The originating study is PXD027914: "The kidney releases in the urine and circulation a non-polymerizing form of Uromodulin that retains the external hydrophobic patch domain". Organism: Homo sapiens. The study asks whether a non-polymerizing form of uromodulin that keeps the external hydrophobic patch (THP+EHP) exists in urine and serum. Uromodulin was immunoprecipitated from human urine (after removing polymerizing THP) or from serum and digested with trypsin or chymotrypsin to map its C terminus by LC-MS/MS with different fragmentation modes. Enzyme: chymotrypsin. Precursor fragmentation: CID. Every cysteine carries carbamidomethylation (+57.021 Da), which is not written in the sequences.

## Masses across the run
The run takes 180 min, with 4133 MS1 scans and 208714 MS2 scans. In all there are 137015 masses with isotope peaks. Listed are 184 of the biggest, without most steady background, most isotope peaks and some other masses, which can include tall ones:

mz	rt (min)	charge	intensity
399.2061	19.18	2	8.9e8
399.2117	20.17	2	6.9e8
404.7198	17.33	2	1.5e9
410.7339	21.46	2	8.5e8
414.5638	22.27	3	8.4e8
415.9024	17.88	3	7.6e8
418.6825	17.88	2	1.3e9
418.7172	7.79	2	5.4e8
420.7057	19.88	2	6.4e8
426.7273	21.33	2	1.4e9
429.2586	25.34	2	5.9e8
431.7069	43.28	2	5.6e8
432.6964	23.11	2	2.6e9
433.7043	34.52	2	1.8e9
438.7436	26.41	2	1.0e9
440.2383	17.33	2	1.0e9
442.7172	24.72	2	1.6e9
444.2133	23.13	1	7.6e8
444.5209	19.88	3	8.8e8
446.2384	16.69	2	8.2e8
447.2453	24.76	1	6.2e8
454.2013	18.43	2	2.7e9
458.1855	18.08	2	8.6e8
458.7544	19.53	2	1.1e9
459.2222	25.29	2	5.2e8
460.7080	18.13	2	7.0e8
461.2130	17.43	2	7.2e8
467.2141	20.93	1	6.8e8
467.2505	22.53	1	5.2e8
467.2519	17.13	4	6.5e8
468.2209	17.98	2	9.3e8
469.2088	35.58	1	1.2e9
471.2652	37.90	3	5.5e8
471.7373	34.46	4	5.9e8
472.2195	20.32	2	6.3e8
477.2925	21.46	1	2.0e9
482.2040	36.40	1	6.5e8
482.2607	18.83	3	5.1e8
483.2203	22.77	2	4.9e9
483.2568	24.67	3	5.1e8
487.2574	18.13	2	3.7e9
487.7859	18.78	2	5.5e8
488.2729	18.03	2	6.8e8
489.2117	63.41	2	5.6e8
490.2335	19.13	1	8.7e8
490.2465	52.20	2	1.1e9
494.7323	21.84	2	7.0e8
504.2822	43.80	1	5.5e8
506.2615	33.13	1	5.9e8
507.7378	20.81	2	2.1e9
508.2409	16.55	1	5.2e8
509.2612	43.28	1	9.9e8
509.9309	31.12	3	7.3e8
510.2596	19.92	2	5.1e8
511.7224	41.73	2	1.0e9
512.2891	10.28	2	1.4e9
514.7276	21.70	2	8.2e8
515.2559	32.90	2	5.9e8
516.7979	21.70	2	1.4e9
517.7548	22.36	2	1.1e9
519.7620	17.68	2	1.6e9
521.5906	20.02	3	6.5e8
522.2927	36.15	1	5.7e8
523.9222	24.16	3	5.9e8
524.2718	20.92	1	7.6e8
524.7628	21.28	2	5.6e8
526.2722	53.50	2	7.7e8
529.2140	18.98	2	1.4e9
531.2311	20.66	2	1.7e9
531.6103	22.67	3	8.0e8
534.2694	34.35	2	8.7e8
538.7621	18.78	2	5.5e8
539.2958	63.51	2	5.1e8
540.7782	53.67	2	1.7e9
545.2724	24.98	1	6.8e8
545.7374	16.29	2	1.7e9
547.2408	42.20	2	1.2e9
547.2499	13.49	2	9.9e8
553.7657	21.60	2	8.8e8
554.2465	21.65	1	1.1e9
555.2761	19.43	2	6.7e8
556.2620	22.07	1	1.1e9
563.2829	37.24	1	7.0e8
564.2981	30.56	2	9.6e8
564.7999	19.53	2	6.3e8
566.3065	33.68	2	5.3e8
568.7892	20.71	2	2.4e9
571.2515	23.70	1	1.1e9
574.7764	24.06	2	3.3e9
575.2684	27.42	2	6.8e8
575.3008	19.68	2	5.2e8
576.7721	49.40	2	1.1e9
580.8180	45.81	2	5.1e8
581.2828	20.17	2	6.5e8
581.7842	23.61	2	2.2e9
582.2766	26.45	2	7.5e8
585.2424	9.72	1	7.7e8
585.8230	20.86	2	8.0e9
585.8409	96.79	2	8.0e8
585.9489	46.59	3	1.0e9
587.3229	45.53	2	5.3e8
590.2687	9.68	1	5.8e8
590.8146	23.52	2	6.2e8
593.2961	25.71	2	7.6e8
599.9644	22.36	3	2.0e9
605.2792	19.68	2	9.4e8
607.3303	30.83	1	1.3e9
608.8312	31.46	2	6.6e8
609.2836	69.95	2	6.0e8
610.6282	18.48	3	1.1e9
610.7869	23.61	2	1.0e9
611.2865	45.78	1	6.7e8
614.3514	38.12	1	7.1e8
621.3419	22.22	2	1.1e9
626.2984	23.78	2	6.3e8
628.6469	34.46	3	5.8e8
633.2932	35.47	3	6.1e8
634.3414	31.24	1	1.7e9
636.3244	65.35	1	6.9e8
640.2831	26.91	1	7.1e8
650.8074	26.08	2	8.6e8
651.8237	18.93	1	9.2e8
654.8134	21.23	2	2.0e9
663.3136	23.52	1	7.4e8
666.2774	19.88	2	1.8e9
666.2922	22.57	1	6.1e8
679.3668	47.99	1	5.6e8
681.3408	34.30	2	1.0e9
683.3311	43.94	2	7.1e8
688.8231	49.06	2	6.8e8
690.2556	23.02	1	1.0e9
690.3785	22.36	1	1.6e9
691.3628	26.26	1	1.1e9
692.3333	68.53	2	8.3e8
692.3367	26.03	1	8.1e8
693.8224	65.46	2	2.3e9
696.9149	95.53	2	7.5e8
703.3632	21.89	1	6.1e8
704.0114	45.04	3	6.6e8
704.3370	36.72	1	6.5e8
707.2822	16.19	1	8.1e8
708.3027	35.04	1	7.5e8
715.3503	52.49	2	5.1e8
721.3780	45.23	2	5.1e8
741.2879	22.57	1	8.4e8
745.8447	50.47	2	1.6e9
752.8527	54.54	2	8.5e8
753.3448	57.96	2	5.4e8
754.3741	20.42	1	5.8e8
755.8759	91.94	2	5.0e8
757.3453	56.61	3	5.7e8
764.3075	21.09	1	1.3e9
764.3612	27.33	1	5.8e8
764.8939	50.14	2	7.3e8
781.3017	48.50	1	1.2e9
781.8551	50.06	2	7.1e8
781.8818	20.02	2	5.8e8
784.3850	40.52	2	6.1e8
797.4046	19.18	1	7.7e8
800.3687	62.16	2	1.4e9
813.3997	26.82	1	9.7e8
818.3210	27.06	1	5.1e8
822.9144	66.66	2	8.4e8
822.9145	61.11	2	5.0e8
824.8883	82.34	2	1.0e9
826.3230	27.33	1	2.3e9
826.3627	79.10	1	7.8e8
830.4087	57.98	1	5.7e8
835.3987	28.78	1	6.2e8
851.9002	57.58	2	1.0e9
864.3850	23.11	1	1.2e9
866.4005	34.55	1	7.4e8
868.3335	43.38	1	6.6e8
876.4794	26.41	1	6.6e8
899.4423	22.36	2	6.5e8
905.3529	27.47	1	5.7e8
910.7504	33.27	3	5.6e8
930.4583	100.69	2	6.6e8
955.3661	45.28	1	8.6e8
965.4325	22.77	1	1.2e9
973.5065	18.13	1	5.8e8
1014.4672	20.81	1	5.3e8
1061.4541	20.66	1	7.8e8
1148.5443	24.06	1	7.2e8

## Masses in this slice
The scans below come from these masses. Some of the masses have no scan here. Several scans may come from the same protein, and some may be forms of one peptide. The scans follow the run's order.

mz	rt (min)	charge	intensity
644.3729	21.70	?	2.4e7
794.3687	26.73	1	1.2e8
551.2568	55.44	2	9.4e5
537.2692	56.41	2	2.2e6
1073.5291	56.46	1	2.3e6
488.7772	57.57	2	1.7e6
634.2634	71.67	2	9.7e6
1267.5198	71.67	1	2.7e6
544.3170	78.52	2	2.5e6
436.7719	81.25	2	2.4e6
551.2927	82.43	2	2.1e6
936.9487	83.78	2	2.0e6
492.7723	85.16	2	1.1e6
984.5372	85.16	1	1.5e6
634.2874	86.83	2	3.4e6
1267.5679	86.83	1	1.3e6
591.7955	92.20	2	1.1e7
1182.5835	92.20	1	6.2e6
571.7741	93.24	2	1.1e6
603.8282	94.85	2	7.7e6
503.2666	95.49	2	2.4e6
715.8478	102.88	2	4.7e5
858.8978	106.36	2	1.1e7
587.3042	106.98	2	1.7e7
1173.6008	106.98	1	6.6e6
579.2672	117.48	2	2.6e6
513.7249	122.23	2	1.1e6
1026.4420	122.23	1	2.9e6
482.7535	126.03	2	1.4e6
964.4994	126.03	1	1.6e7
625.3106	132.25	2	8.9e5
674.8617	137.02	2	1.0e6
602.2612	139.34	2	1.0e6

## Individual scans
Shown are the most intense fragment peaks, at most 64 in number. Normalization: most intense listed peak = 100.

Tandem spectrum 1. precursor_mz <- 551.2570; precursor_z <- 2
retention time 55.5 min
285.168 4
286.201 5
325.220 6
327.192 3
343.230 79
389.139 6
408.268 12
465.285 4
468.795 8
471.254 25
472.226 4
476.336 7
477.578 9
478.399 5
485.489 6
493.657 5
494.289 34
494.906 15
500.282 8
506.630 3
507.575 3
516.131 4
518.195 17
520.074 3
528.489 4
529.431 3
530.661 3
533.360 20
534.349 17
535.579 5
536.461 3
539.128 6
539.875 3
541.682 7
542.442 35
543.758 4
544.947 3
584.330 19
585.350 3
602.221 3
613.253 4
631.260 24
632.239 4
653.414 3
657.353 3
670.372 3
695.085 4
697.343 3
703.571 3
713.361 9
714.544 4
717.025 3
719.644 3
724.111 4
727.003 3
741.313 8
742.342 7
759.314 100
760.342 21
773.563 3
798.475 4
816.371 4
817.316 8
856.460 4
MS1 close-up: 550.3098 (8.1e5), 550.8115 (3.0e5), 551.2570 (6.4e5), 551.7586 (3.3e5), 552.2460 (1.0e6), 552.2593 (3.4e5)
Peptide call: SDGEELQGPGL - 60%
Peak identities:
- 389.139: b4
- 471.254: y5
- 584.330: y6
- 613.253: b6-H2O
- 631.260: b6
- 713.361: y7
- 741.313: b7-H2O
- 759.314: b7

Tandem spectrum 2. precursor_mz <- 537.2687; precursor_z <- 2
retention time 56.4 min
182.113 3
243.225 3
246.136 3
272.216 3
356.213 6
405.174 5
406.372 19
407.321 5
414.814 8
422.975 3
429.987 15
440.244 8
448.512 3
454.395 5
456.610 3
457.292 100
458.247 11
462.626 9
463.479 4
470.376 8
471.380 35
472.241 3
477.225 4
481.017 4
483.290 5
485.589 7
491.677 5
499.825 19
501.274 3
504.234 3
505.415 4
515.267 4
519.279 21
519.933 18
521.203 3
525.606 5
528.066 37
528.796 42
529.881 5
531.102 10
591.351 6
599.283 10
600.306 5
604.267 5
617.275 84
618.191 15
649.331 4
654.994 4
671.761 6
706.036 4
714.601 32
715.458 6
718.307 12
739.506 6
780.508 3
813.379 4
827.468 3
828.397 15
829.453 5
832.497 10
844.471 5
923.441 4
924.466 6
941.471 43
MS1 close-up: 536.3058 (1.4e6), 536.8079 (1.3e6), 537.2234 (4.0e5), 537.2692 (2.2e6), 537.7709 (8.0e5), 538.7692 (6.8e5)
Peptide call: EILNM(+15.99)PNLN - 99%
Peak identities:
- 246.136: y2
- 356.213: b3
- 599.283: b5-H2O
- 604.267: y5
- 617.275: b5
- 718.307: y6
- 828.397: b7
- 923.441: b8-H2O
- 924.466: b8-NH3
- 941.471: b8

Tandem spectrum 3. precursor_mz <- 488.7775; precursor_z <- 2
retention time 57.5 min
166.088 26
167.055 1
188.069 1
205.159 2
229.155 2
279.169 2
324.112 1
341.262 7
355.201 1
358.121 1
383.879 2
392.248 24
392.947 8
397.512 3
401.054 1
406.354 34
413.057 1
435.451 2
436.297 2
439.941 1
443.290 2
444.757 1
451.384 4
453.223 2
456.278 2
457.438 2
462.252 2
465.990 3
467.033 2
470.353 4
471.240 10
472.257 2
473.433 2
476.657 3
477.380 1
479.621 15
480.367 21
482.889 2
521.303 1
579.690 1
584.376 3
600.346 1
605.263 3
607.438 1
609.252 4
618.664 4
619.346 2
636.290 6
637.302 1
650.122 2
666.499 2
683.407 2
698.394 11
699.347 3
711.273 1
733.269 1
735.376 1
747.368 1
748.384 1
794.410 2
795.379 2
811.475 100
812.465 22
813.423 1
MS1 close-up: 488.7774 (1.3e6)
Peptide call: KLVDQNIF - 98%
Peak identities:
- 166.088: y1
- 279.169: y2
- 341.262: b3
- 456.278: b4
- 636.290: y5
- 637.302: y5 M+1
- 698.394: b6
- 735.376: y6
- 794.410: b7-NH3
- 811.475: b7
- 812.465: b7 M+1

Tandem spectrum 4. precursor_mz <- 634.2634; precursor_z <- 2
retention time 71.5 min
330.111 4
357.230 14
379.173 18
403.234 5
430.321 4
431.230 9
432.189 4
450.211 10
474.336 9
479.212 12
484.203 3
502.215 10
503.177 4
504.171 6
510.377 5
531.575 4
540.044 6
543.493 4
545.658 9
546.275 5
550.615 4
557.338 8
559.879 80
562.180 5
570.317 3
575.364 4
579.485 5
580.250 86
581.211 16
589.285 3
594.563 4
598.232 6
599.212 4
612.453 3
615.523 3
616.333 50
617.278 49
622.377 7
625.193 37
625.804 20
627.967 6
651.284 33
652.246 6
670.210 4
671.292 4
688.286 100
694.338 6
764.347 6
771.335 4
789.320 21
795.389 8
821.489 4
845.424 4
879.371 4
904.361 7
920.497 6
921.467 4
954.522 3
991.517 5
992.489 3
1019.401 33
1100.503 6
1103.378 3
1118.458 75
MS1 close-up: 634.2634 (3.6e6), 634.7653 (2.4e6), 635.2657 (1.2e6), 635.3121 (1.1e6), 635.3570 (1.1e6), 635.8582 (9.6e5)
Peptide call: MQEDLATDDVM - 99%
Peak identities:
- 504.171: b4
- 580.250: y5
- 617.278: b5
- 651.284: y6
- 671.292: b6-NH3
- 688.286: b6
- 764.347: y7
- 771.335: b7-H2O
- 789.320: b7
- 879.371: y8
- 904.361: b8
- 1019.401: b9
- 1118.458: b10

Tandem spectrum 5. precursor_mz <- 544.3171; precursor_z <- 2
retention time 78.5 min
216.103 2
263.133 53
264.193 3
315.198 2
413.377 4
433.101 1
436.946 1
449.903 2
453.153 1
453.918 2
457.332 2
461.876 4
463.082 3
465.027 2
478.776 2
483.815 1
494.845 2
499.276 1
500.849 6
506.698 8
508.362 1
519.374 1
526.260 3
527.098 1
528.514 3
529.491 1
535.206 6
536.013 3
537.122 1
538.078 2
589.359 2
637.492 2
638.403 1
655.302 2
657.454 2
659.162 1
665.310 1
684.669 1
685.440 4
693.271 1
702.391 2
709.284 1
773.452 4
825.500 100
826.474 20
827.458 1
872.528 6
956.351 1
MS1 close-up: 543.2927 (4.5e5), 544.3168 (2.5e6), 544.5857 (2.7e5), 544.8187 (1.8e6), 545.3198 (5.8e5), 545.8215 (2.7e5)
Peptide call: unassigned

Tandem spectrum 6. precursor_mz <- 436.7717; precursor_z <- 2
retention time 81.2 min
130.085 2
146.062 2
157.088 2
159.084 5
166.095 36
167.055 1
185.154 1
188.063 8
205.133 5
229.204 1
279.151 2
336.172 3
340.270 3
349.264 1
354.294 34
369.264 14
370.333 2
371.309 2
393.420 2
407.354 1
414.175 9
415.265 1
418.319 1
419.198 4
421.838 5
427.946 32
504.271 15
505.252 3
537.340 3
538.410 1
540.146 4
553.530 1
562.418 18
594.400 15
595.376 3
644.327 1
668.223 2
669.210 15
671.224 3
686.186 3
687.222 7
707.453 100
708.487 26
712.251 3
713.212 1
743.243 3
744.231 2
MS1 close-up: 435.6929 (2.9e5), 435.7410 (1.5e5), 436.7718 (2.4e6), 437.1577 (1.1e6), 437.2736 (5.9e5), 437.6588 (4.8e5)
Peptide call: RVLPAGLF - 90%
Peak identities:
- 369.264: b3
- 504.271: y5
- 537.340: b5
- 707.453: b7

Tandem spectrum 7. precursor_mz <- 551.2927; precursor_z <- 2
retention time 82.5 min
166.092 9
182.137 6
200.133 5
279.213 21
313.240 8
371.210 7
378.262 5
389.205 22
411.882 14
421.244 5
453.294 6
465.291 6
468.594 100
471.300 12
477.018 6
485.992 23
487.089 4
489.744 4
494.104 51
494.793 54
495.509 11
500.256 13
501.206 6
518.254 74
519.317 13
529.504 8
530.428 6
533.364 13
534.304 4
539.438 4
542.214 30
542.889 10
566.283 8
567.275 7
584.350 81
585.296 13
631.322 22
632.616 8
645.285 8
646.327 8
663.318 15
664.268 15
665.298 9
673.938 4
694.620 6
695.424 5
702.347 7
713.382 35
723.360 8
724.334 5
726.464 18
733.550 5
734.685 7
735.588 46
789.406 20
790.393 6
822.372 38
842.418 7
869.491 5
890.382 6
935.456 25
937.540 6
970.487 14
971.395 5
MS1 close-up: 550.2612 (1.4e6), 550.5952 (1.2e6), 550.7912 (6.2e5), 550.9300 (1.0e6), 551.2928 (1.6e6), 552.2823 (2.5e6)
Peptide call: AQISALEEQL - 99%
Peak identities:
- 389.205: y3
- 501.206: y4-NH3
- 518.254: y4
- 584.350: b6
- 631.322: y5
- 702.347: y6
- 713.382: b7
- 789.406: y7
- 842.418: b8
- 970.487: b9

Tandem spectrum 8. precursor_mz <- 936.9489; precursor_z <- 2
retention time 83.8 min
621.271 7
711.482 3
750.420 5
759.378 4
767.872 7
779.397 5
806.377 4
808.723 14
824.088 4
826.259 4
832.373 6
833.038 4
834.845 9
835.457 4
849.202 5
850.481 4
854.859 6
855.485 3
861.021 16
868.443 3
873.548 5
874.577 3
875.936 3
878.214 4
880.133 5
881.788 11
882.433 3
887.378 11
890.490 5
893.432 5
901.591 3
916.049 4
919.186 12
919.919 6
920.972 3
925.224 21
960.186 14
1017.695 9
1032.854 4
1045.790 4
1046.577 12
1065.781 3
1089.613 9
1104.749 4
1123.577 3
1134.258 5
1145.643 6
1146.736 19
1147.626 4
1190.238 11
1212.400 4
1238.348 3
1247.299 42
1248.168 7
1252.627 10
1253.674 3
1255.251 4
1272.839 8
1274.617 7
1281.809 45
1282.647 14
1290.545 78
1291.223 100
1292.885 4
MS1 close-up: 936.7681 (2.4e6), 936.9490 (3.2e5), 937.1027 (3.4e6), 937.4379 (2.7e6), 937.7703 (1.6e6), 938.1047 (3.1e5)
Peptide call: RAQPVQVAEGSEPDGFW - 60%
Peak identities:
- 621.271: y5
- 850.481: b8
- 1123.577: b11
- 1252.627: b12

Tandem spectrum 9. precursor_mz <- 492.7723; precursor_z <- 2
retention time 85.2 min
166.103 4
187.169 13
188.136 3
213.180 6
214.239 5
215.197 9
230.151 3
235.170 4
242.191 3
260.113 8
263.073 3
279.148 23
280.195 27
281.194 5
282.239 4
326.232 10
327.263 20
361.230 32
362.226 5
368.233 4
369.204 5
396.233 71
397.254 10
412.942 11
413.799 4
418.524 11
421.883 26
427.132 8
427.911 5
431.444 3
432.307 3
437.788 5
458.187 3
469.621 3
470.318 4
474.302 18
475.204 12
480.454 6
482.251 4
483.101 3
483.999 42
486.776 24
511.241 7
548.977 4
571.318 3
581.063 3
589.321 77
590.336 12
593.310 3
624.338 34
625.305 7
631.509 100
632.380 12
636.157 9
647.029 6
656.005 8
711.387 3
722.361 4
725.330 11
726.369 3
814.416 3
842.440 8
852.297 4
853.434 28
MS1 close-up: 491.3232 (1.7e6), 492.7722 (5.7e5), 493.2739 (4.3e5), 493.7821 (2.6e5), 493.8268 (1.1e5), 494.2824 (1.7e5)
Peptide call: AAPGVDLTQL - 98%
Peak identities:
- 279.148: b4-H2O
- 368.233: a5
- 396.233: b5
- 474.302: y4
- 511.241: b6
- 571.318: y5-H2O
- 589.321: y5
- 624.338: b7
- 842.440: y8
- 853.434: b9

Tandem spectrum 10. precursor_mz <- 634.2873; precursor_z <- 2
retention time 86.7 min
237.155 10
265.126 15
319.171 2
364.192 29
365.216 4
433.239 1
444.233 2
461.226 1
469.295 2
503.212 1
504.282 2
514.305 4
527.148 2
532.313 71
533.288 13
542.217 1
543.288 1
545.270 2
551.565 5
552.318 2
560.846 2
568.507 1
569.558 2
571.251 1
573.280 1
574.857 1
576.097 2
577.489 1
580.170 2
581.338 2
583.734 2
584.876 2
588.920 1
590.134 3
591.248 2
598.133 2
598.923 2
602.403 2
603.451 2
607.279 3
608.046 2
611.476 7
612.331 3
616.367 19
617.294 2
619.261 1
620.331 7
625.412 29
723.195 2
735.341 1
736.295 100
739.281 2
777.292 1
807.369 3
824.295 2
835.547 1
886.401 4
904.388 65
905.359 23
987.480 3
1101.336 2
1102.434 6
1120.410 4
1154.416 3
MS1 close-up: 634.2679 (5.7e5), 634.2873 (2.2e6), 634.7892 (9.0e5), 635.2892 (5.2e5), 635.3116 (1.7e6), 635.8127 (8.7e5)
Peptide call: TYVPAPPCTDF - 99%
Peak identities:
- 265.126: b2
- 364.192: b3
- 365.216: internal VPAP
- 433.239: a4
- 461.226: b4
- 736.295: y6
- 886.401: b8
- 904.388: y8
- 987.480: b9

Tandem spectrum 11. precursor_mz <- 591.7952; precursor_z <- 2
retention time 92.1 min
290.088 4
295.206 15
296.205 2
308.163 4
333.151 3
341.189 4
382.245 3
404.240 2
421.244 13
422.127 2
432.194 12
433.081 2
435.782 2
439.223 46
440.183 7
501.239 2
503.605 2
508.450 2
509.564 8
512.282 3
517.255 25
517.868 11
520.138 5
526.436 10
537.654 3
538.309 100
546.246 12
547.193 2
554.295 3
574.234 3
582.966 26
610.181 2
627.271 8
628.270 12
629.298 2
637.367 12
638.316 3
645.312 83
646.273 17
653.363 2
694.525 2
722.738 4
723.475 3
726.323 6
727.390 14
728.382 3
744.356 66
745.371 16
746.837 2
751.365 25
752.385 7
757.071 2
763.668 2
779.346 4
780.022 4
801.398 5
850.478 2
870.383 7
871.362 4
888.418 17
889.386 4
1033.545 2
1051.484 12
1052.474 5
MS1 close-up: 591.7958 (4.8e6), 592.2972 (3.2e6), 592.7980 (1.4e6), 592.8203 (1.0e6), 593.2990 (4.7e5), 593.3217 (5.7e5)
Peptide call: ATCVNVVGSYL - 99%
Peak identities:
- 432.194: b4
- 439.223: y4
- 538.309: y5
- 546.246: b5
- 627.271: b6-H2O
- 628.270: b6-NH3
- 637.367: y6
- 645.312: b6
- 744.356: b7
- 745.371: b7 M+1
- 801.398: b8
- 850.478: y8
- 870.383: b9-H2O
- 888.418: b9
- 1051.484: b10
- 1052.474: b10 M+1

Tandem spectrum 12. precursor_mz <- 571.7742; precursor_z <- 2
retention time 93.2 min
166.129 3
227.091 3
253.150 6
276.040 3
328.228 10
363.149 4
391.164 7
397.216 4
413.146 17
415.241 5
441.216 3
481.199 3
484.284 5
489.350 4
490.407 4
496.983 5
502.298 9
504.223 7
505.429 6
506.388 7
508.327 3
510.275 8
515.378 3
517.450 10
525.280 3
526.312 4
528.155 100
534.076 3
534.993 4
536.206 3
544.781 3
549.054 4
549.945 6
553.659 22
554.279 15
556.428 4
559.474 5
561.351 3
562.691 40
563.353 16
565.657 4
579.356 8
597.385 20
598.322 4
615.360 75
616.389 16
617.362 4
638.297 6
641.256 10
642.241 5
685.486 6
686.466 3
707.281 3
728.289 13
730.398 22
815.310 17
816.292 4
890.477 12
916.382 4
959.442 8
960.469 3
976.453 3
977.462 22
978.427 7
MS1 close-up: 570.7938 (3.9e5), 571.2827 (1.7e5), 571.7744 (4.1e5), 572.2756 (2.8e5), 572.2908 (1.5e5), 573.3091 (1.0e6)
Peptide call: LLTSSLN(+0.98)CSF - 99%
Peak identities:
- 328.228: b3
- 413.146: y3
- 415.241: b4
- 484.284: b5-H2O
- 502.298: b5
- 528.155: y4
- 615.360: b6
- 641.256: y5
- 728.289: y6
- 730.398: b7
- 815.310: y7
- 916.382: y8
- 959.442: b9-H2O
- 960.469: b9-NH3
- 977.462: b9

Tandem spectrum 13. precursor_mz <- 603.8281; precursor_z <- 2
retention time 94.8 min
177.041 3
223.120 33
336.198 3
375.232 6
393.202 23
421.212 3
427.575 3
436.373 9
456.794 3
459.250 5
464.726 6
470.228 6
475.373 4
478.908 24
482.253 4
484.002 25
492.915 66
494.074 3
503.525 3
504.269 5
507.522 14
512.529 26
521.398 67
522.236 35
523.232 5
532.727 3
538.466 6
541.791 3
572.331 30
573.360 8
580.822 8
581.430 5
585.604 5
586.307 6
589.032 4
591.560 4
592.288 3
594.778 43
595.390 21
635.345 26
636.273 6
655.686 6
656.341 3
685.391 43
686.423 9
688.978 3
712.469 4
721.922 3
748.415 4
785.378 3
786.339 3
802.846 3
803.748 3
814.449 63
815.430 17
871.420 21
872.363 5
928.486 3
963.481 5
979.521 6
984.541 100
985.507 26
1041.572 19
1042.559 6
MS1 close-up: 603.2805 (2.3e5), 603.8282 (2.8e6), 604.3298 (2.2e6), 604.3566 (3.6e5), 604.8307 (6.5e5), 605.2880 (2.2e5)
Peptide call: SRSQILEGLGF - 99%
Peak identities:
- 336.198: y3
- 393.202: y4
- 522.236: y5
- 523.232: y5 M+1
- 572.331: b5
- 635.345: y6
- 685.391: b6
- 748.415: y7
- 814.449: b7
- 963.481: y9
- 984.541: b9
- 1041.572: b10
- 1042.559: b10 M+1

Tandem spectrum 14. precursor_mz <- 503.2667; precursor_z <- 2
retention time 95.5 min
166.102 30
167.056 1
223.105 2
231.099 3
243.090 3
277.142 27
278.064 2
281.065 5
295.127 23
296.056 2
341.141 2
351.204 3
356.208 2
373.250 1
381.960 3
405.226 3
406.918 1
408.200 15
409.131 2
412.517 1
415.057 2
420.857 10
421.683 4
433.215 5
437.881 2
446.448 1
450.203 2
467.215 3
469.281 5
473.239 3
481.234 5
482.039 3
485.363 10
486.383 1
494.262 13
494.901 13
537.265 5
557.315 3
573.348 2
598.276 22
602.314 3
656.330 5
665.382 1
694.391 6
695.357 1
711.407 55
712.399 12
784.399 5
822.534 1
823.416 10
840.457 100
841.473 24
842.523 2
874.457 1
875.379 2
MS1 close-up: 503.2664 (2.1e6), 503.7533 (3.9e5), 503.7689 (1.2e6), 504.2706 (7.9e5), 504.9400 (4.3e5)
Peptide call: LLNQEIEF - 95%
Peak identities:
- 295.127: y2
- 408.200: y3
- 469.281: b4
- 494.262: precursor-H2O++
- 537.265: y4
- 694.391: b6-NH3
- 711.407: b6
- 712.399: b6 M+1
- 823.416: b7-NH3
- 840.457: b7
- 841.473: b7 M+1
- 874.457: y7-H2O

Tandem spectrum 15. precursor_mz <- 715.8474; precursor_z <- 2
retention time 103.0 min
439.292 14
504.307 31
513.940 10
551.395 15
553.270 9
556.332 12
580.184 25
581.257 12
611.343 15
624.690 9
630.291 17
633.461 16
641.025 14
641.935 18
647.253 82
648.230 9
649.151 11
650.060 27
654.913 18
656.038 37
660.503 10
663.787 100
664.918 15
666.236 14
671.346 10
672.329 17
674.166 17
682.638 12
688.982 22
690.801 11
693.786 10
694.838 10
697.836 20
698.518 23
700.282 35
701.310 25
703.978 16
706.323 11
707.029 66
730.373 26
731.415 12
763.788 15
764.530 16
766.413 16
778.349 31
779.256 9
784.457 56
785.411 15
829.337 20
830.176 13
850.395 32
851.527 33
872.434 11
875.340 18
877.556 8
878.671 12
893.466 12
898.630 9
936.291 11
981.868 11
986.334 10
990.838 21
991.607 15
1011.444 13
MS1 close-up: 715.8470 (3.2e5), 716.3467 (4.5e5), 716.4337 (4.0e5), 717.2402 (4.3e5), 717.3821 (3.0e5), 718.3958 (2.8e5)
Peptide call: LVTLEDINDNGPM - 50%
Peak identities:
- 556.332: b5
- 647.253: y6
- 671.346: b6
- 766.413: b7-H2O
- 784.457: b7
- 875.340: y8

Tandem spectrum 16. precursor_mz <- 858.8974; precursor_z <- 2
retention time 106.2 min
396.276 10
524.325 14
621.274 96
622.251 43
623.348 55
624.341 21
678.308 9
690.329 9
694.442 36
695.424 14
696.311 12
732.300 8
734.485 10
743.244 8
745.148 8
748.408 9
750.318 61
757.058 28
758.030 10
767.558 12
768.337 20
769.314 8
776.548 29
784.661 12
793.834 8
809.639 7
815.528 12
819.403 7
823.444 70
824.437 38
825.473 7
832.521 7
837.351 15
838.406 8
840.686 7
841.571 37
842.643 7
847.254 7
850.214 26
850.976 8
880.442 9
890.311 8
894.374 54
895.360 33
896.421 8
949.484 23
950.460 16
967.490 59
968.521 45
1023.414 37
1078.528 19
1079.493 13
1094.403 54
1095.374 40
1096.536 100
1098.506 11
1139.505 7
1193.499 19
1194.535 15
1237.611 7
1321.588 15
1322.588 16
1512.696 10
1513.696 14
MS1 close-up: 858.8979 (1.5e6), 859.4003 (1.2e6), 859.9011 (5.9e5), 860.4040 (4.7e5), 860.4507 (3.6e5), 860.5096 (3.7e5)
Peptide call: AQPVQVAEGSEPDGFW - 99%
Peak identities:
- 621.274: y5
- 623.348: b6
- 624.341: internal PVQVAE
- 732.300: y6-H2O
- 750.318: y6
- 823.444: b8
- 824.437: b8 M+1
- 837.351: y7
- 880.442: b9
- 894.374: y8
- 949.484: b10-H2O
- 950.460: b10-NH3
- 967.490: b10
- 1023.414: y9
- 1078.528: b11-H2O
- 1079.493: b11-NH3
- 1096.536: b11
- 1193.499: y11
- 1321.588: y12
- 1322.588: y12 M+1
- 1512.696: b15
- 1513.696: b15 M+1

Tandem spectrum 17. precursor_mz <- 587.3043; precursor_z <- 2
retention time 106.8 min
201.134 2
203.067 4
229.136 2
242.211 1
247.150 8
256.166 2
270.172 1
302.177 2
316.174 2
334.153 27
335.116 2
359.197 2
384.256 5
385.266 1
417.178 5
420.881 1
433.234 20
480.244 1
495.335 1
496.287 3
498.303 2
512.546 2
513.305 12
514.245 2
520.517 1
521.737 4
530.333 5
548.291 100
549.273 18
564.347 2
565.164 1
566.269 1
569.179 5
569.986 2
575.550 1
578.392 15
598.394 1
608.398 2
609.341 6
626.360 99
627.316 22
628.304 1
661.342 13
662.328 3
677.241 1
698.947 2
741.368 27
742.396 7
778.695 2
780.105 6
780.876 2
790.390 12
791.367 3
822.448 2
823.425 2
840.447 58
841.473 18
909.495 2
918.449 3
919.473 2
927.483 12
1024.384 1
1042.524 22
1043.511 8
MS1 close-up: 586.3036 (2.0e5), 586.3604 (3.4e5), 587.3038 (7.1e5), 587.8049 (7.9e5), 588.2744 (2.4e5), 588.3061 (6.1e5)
Peptide call: AALQELDVSN(+0.98)L - 98%
Peak identities:
- 203.067: internal SN(+0.98)
- 256.166: b3
- 334.153: y3
- 433.234: y4
- 609.341: b6-NH3
- 626.360: b6
- 661.342: y6
- 741.368: b7
- 790.390: y7
- 822.448: b8-H2O
- 823.425: b8-NH3
- 840.447: b8
- 909.495: b9-H2O
- 918.449: y8
- 927.483: b9
- 1042.524: b10
- 1043.511: b10 M+1

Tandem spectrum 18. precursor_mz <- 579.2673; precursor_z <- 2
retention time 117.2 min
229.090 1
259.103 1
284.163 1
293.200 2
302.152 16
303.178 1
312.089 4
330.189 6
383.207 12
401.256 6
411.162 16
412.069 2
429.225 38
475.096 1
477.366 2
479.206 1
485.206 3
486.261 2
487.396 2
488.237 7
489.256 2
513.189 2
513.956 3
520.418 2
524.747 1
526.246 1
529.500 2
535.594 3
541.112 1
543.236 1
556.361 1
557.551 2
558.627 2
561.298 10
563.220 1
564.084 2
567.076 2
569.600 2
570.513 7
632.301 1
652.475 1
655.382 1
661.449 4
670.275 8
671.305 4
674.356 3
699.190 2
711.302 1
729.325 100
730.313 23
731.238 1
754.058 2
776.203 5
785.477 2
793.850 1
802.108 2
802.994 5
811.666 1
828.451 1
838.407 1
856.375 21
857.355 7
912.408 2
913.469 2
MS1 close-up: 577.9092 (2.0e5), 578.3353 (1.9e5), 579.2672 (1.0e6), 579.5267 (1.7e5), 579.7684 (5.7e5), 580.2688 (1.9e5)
Peptide call: EEAVPGSWPW - 50%
Peak identities:
- 302.152: y2
- 488.237: y3
- 526.246: b5
- 632.301: y5
- 711.302: y6-H2O
- 729.325: y6
- 856.375: b8

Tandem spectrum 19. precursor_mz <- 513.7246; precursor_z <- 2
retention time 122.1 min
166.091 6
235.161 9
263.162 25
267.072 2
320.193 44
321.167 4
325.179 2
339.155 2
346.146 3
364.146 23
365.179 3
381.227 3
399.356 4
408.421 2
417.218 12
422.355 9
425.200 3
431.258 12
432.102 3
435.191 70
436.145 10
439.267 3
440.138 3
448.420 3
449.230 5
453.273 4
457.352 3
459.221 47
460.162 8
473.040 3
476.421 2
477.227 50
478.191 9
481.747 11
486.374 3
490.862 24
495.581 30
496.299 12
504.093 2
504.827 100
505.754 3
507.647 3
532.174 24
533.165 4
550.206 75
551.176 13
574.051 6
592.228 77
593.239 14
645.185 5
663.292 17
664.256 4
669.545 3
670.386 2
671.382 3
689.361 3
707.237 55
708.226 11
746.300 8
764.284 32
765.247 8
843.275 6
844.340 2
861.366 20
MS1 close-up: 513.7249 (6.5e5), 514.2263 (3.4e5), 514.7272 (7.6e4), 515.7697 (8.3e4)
Peptide call: DFTLDDGPF - 99%
Peak identities:
- 166.091: y1
- 346.146: b3-H2O
- 364.146: b3
- 435.191: y4
- 449.230: a4
- 459.221: b4-H2O
- 477.227: b4
- 550.206: y5
- 663.292: y6
- 746.300: b7-H2O
- 764.284: b7
- 861.366: b8

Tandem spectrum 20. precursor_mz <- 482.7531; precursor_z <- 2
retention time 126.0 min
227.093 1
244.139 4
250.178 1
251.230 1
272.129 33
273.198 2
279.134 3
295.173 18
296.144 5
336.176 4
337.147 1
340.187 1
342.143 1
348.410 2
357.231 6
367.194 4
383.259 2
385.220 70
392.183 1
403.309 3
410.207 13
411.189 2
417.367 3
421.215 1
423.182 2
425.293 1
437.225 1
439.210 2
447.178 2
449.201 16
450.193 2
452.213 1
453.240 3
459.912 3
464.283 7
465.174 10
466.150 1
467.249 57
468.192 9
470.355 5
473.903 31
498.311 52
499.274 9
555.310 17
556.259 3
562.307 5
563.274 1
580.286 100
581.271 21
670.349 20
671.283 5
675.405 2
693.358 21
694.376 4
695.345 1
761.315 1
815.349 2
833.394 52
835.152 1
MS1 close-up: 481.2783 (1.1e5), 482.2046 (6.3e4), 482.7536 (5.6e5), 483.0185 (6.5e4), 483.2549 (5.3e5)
Peptide call: DGVILGDYL - 99%
Peak identities:
- 244.139: a3
- 272.129: b3
- 295.173: y2
- 367.194: b4-H2O
- 385.220: b4
- 392.183: y3-H2O
- 410.207: y3
- 449.201: y4-H2O
- 498.311: b5
- 555.310: b6
- 562.307: y5-H2O
- 580.286: y5
- 670.349: b7
- 675.405: y6-H2O
- 693.358: y6
- 833.394: b8

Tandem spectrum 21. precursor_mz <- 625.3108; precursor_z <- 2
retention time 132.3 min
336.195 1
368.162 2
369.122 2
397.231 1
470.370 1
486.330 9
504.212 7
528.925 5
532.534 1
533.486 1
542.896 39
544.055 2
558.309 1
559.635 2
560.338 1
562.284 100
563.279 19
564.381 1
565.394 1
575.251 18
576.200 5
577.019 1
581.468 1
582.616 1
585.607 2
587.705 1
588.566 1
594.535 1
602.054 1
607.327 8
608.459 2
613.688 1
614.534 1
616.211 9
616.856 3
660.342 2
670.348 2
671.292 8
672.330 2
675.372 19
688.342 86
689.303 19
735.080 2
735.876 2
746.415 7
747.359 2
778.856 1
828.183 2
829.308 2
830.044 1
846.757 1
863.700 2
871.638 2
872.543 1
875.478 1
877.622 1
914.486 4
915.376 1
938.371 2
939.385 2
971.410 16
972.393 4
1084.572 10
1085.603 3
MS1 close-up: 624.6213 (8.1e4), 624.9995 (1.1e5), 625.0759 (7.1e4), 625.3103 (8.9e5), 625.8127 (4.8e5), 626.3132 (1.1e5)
Peptide call: NM(+15.99)LEALPEGLF - 99%
Peak identities:
- 336.195: y3
- 504.212: b4
- 562.284: y5
- 563.279: y5 M+1
- 575.251: b5
- 660.342: a6
- 670.348: b6-H2O
- 671.292: b6-NH3
- 675.372: y6
- 688.342: b6
- 746.415: y7
- 875.478: y8
- 1084.572: b10

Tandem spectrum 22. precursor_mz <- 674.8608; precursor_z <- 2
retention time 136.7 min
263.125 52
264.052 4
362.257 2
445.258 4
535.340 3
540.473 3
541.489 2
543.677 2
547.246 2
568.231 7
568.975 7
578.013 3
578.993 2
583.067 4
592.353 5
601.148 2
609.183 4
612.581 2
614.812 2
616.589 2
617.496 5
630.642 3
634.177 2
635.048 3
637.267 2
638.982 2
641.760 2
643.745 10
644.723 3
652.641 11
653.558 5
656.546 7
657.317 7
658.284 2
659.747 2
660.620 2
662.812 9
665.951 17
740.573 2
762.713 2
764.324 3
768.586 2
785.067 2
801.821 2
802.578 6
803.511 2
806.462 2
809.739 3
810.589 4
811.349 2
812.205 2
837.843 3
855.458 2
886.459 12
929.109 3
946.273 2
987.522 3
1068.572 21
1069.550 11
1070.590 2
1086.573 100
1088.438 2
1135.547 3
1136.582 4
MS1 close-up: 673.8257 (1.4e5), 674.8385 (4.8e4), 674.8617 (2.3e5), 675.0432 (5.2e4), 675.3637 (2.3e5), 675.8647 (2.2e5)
Peptide call: VISYPLENAVPF - 60%
Peak identities:
- 445.258: b4-H2O
- 886.459: y8
- 987.522: b9
- 1068.572: b10-H2O
- 1069.550: b10-NH3
- 1086.573: b10
- 1136.582: y10

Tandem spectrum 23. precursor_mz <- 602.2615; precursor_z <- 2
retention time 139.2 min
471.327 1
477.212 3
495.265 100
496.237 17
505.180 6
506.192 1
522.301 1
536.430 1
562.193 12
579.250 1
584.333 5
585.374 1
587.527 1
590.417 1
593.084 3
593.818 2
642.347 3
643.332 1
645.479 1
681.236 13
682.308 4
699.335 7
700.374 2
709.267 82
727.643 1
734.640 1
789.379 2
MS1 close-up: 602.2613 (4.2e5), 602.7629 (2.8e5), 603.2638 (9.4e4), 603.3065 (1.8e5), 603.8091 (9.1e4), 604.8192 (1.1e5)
Peptide call: (-17.03)-QMDFGFPEHL - 90%
Peak identities:
- 495.265: y4
- 505.180: b4
- 506.192: b4 M+1
- 562.193: b5
- 642.347: y5
- 699.335: y6
- 709.267: b6

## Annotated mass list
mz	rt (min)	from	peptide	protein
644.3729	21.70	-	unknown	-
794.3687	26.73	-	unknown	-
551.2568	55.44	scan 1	SDGEELQGPGL (uncertain)	VMO1, if the peptide is right
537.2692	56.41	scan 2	EILNM(+15.99)PNLN	spa of Staphylococcus aureus, a contaminant
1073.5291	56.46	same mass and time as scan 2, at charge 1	EILNM(+15.99)PNLN	spa of Staphylococcus aureus, a contaminant
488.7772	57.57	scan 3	KLVDQNIF	CTSD
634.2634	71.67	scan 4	MQEDLATDDVM	GSN
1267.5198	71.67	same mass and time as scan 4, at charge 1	MQEDLATDDVM	GSN
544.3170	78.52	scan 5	unknown	-
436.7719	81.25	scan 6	RVLPAGLF	CPN2
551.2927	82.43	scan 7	AQISALEEQL	KRT10 (or a close relative), a contaminant
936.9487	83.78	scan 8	RAQPVQVAEGSEPDGFW (uncertain)	GSN, if the peptide is right
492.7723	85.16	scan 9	AAPGVDLTQL	KRT10 (or a close relative), a contaminant
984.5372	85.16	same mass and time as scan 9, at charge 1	AAPGVDLTQL	KRT10 (or a close relative), a contaminant
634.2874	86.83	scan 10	TYVPAPPCTDF	PGLYRP2
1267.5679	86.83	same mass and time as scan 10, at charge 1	TYVPAPPCTDF	PGLYRP2
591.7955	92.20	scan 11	ATCVNVVGSYL	UMOD
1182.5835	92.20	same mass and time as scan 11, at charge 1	ATCVNVVGSYL	UMOD
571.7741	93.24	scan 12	LLTSSLN(+0.98)CSF	GGT6
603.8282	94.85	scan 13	SRSQILEGLGF	SERPINA4
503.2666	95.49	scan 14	LLNQEIEF	KRT2 (or a close relative), a contaminant
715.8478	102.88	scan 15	LVTLEDINDNGPM (only a guess)	FAT4, if the peptide is right
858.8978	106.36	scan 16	AQPVQVAEGSEPDGFW	GSN
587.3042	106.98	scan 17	AALQELDVSN(+0.98)L	VASN
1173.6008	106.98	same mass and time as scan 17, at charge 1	AALQELDVSN(+0.98)L	VASN
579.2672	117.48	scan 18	EEAVPGSWPW (uncertain)	Chymotrypsinogen A (P00766) of Bos taurus, a contaminant, if the peptide is right
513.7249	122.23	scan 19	DFTLDDGPF	BGN
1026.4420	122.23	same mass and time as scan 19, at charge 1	DFTLDDGPF	BGN
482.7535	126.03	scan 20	DGVILGDYL	PGLYRP2
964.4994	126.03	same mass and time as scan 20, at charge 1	DGVILGDYL	PGLYRP2
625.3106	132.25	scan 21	NM(+15.99)LEALPEGLF	CPN2
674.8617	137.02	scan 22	VISYPLENAVPF (uncertain)	ATP6AP2, if the peptide is right
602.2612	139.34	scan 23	(-17.03)-QMDFGFPEHL	CETP

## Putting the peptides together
- Scans 4 and 16: 2 peptides of Gelsolin (GSN, P06396). These scans cover residues 627-642 and 689-699 of its 782 residues. Scan 8 may belong here too.
- Scans 6 and 21: 2 peptides of Carboxypeptidase N subunit 2 (CPN2, P22792). These scans cover residues 131-141 and 278-285 of its 545 residues.
- Scans 7 and 9: 2 peptides of Keratin, type I cytoskeletal 10 (KRT10, P13645), a common contaminant. These scans cover residues 308-317 and 409-418 of its 584 residues.
- Scans 10 and 20: 2 peptides of N-acetylmuramoyl-L-alanine amidase (PGLYRP2, Q96PD5). These scans cover residues 278-286 and 412-422 of its 576 residues.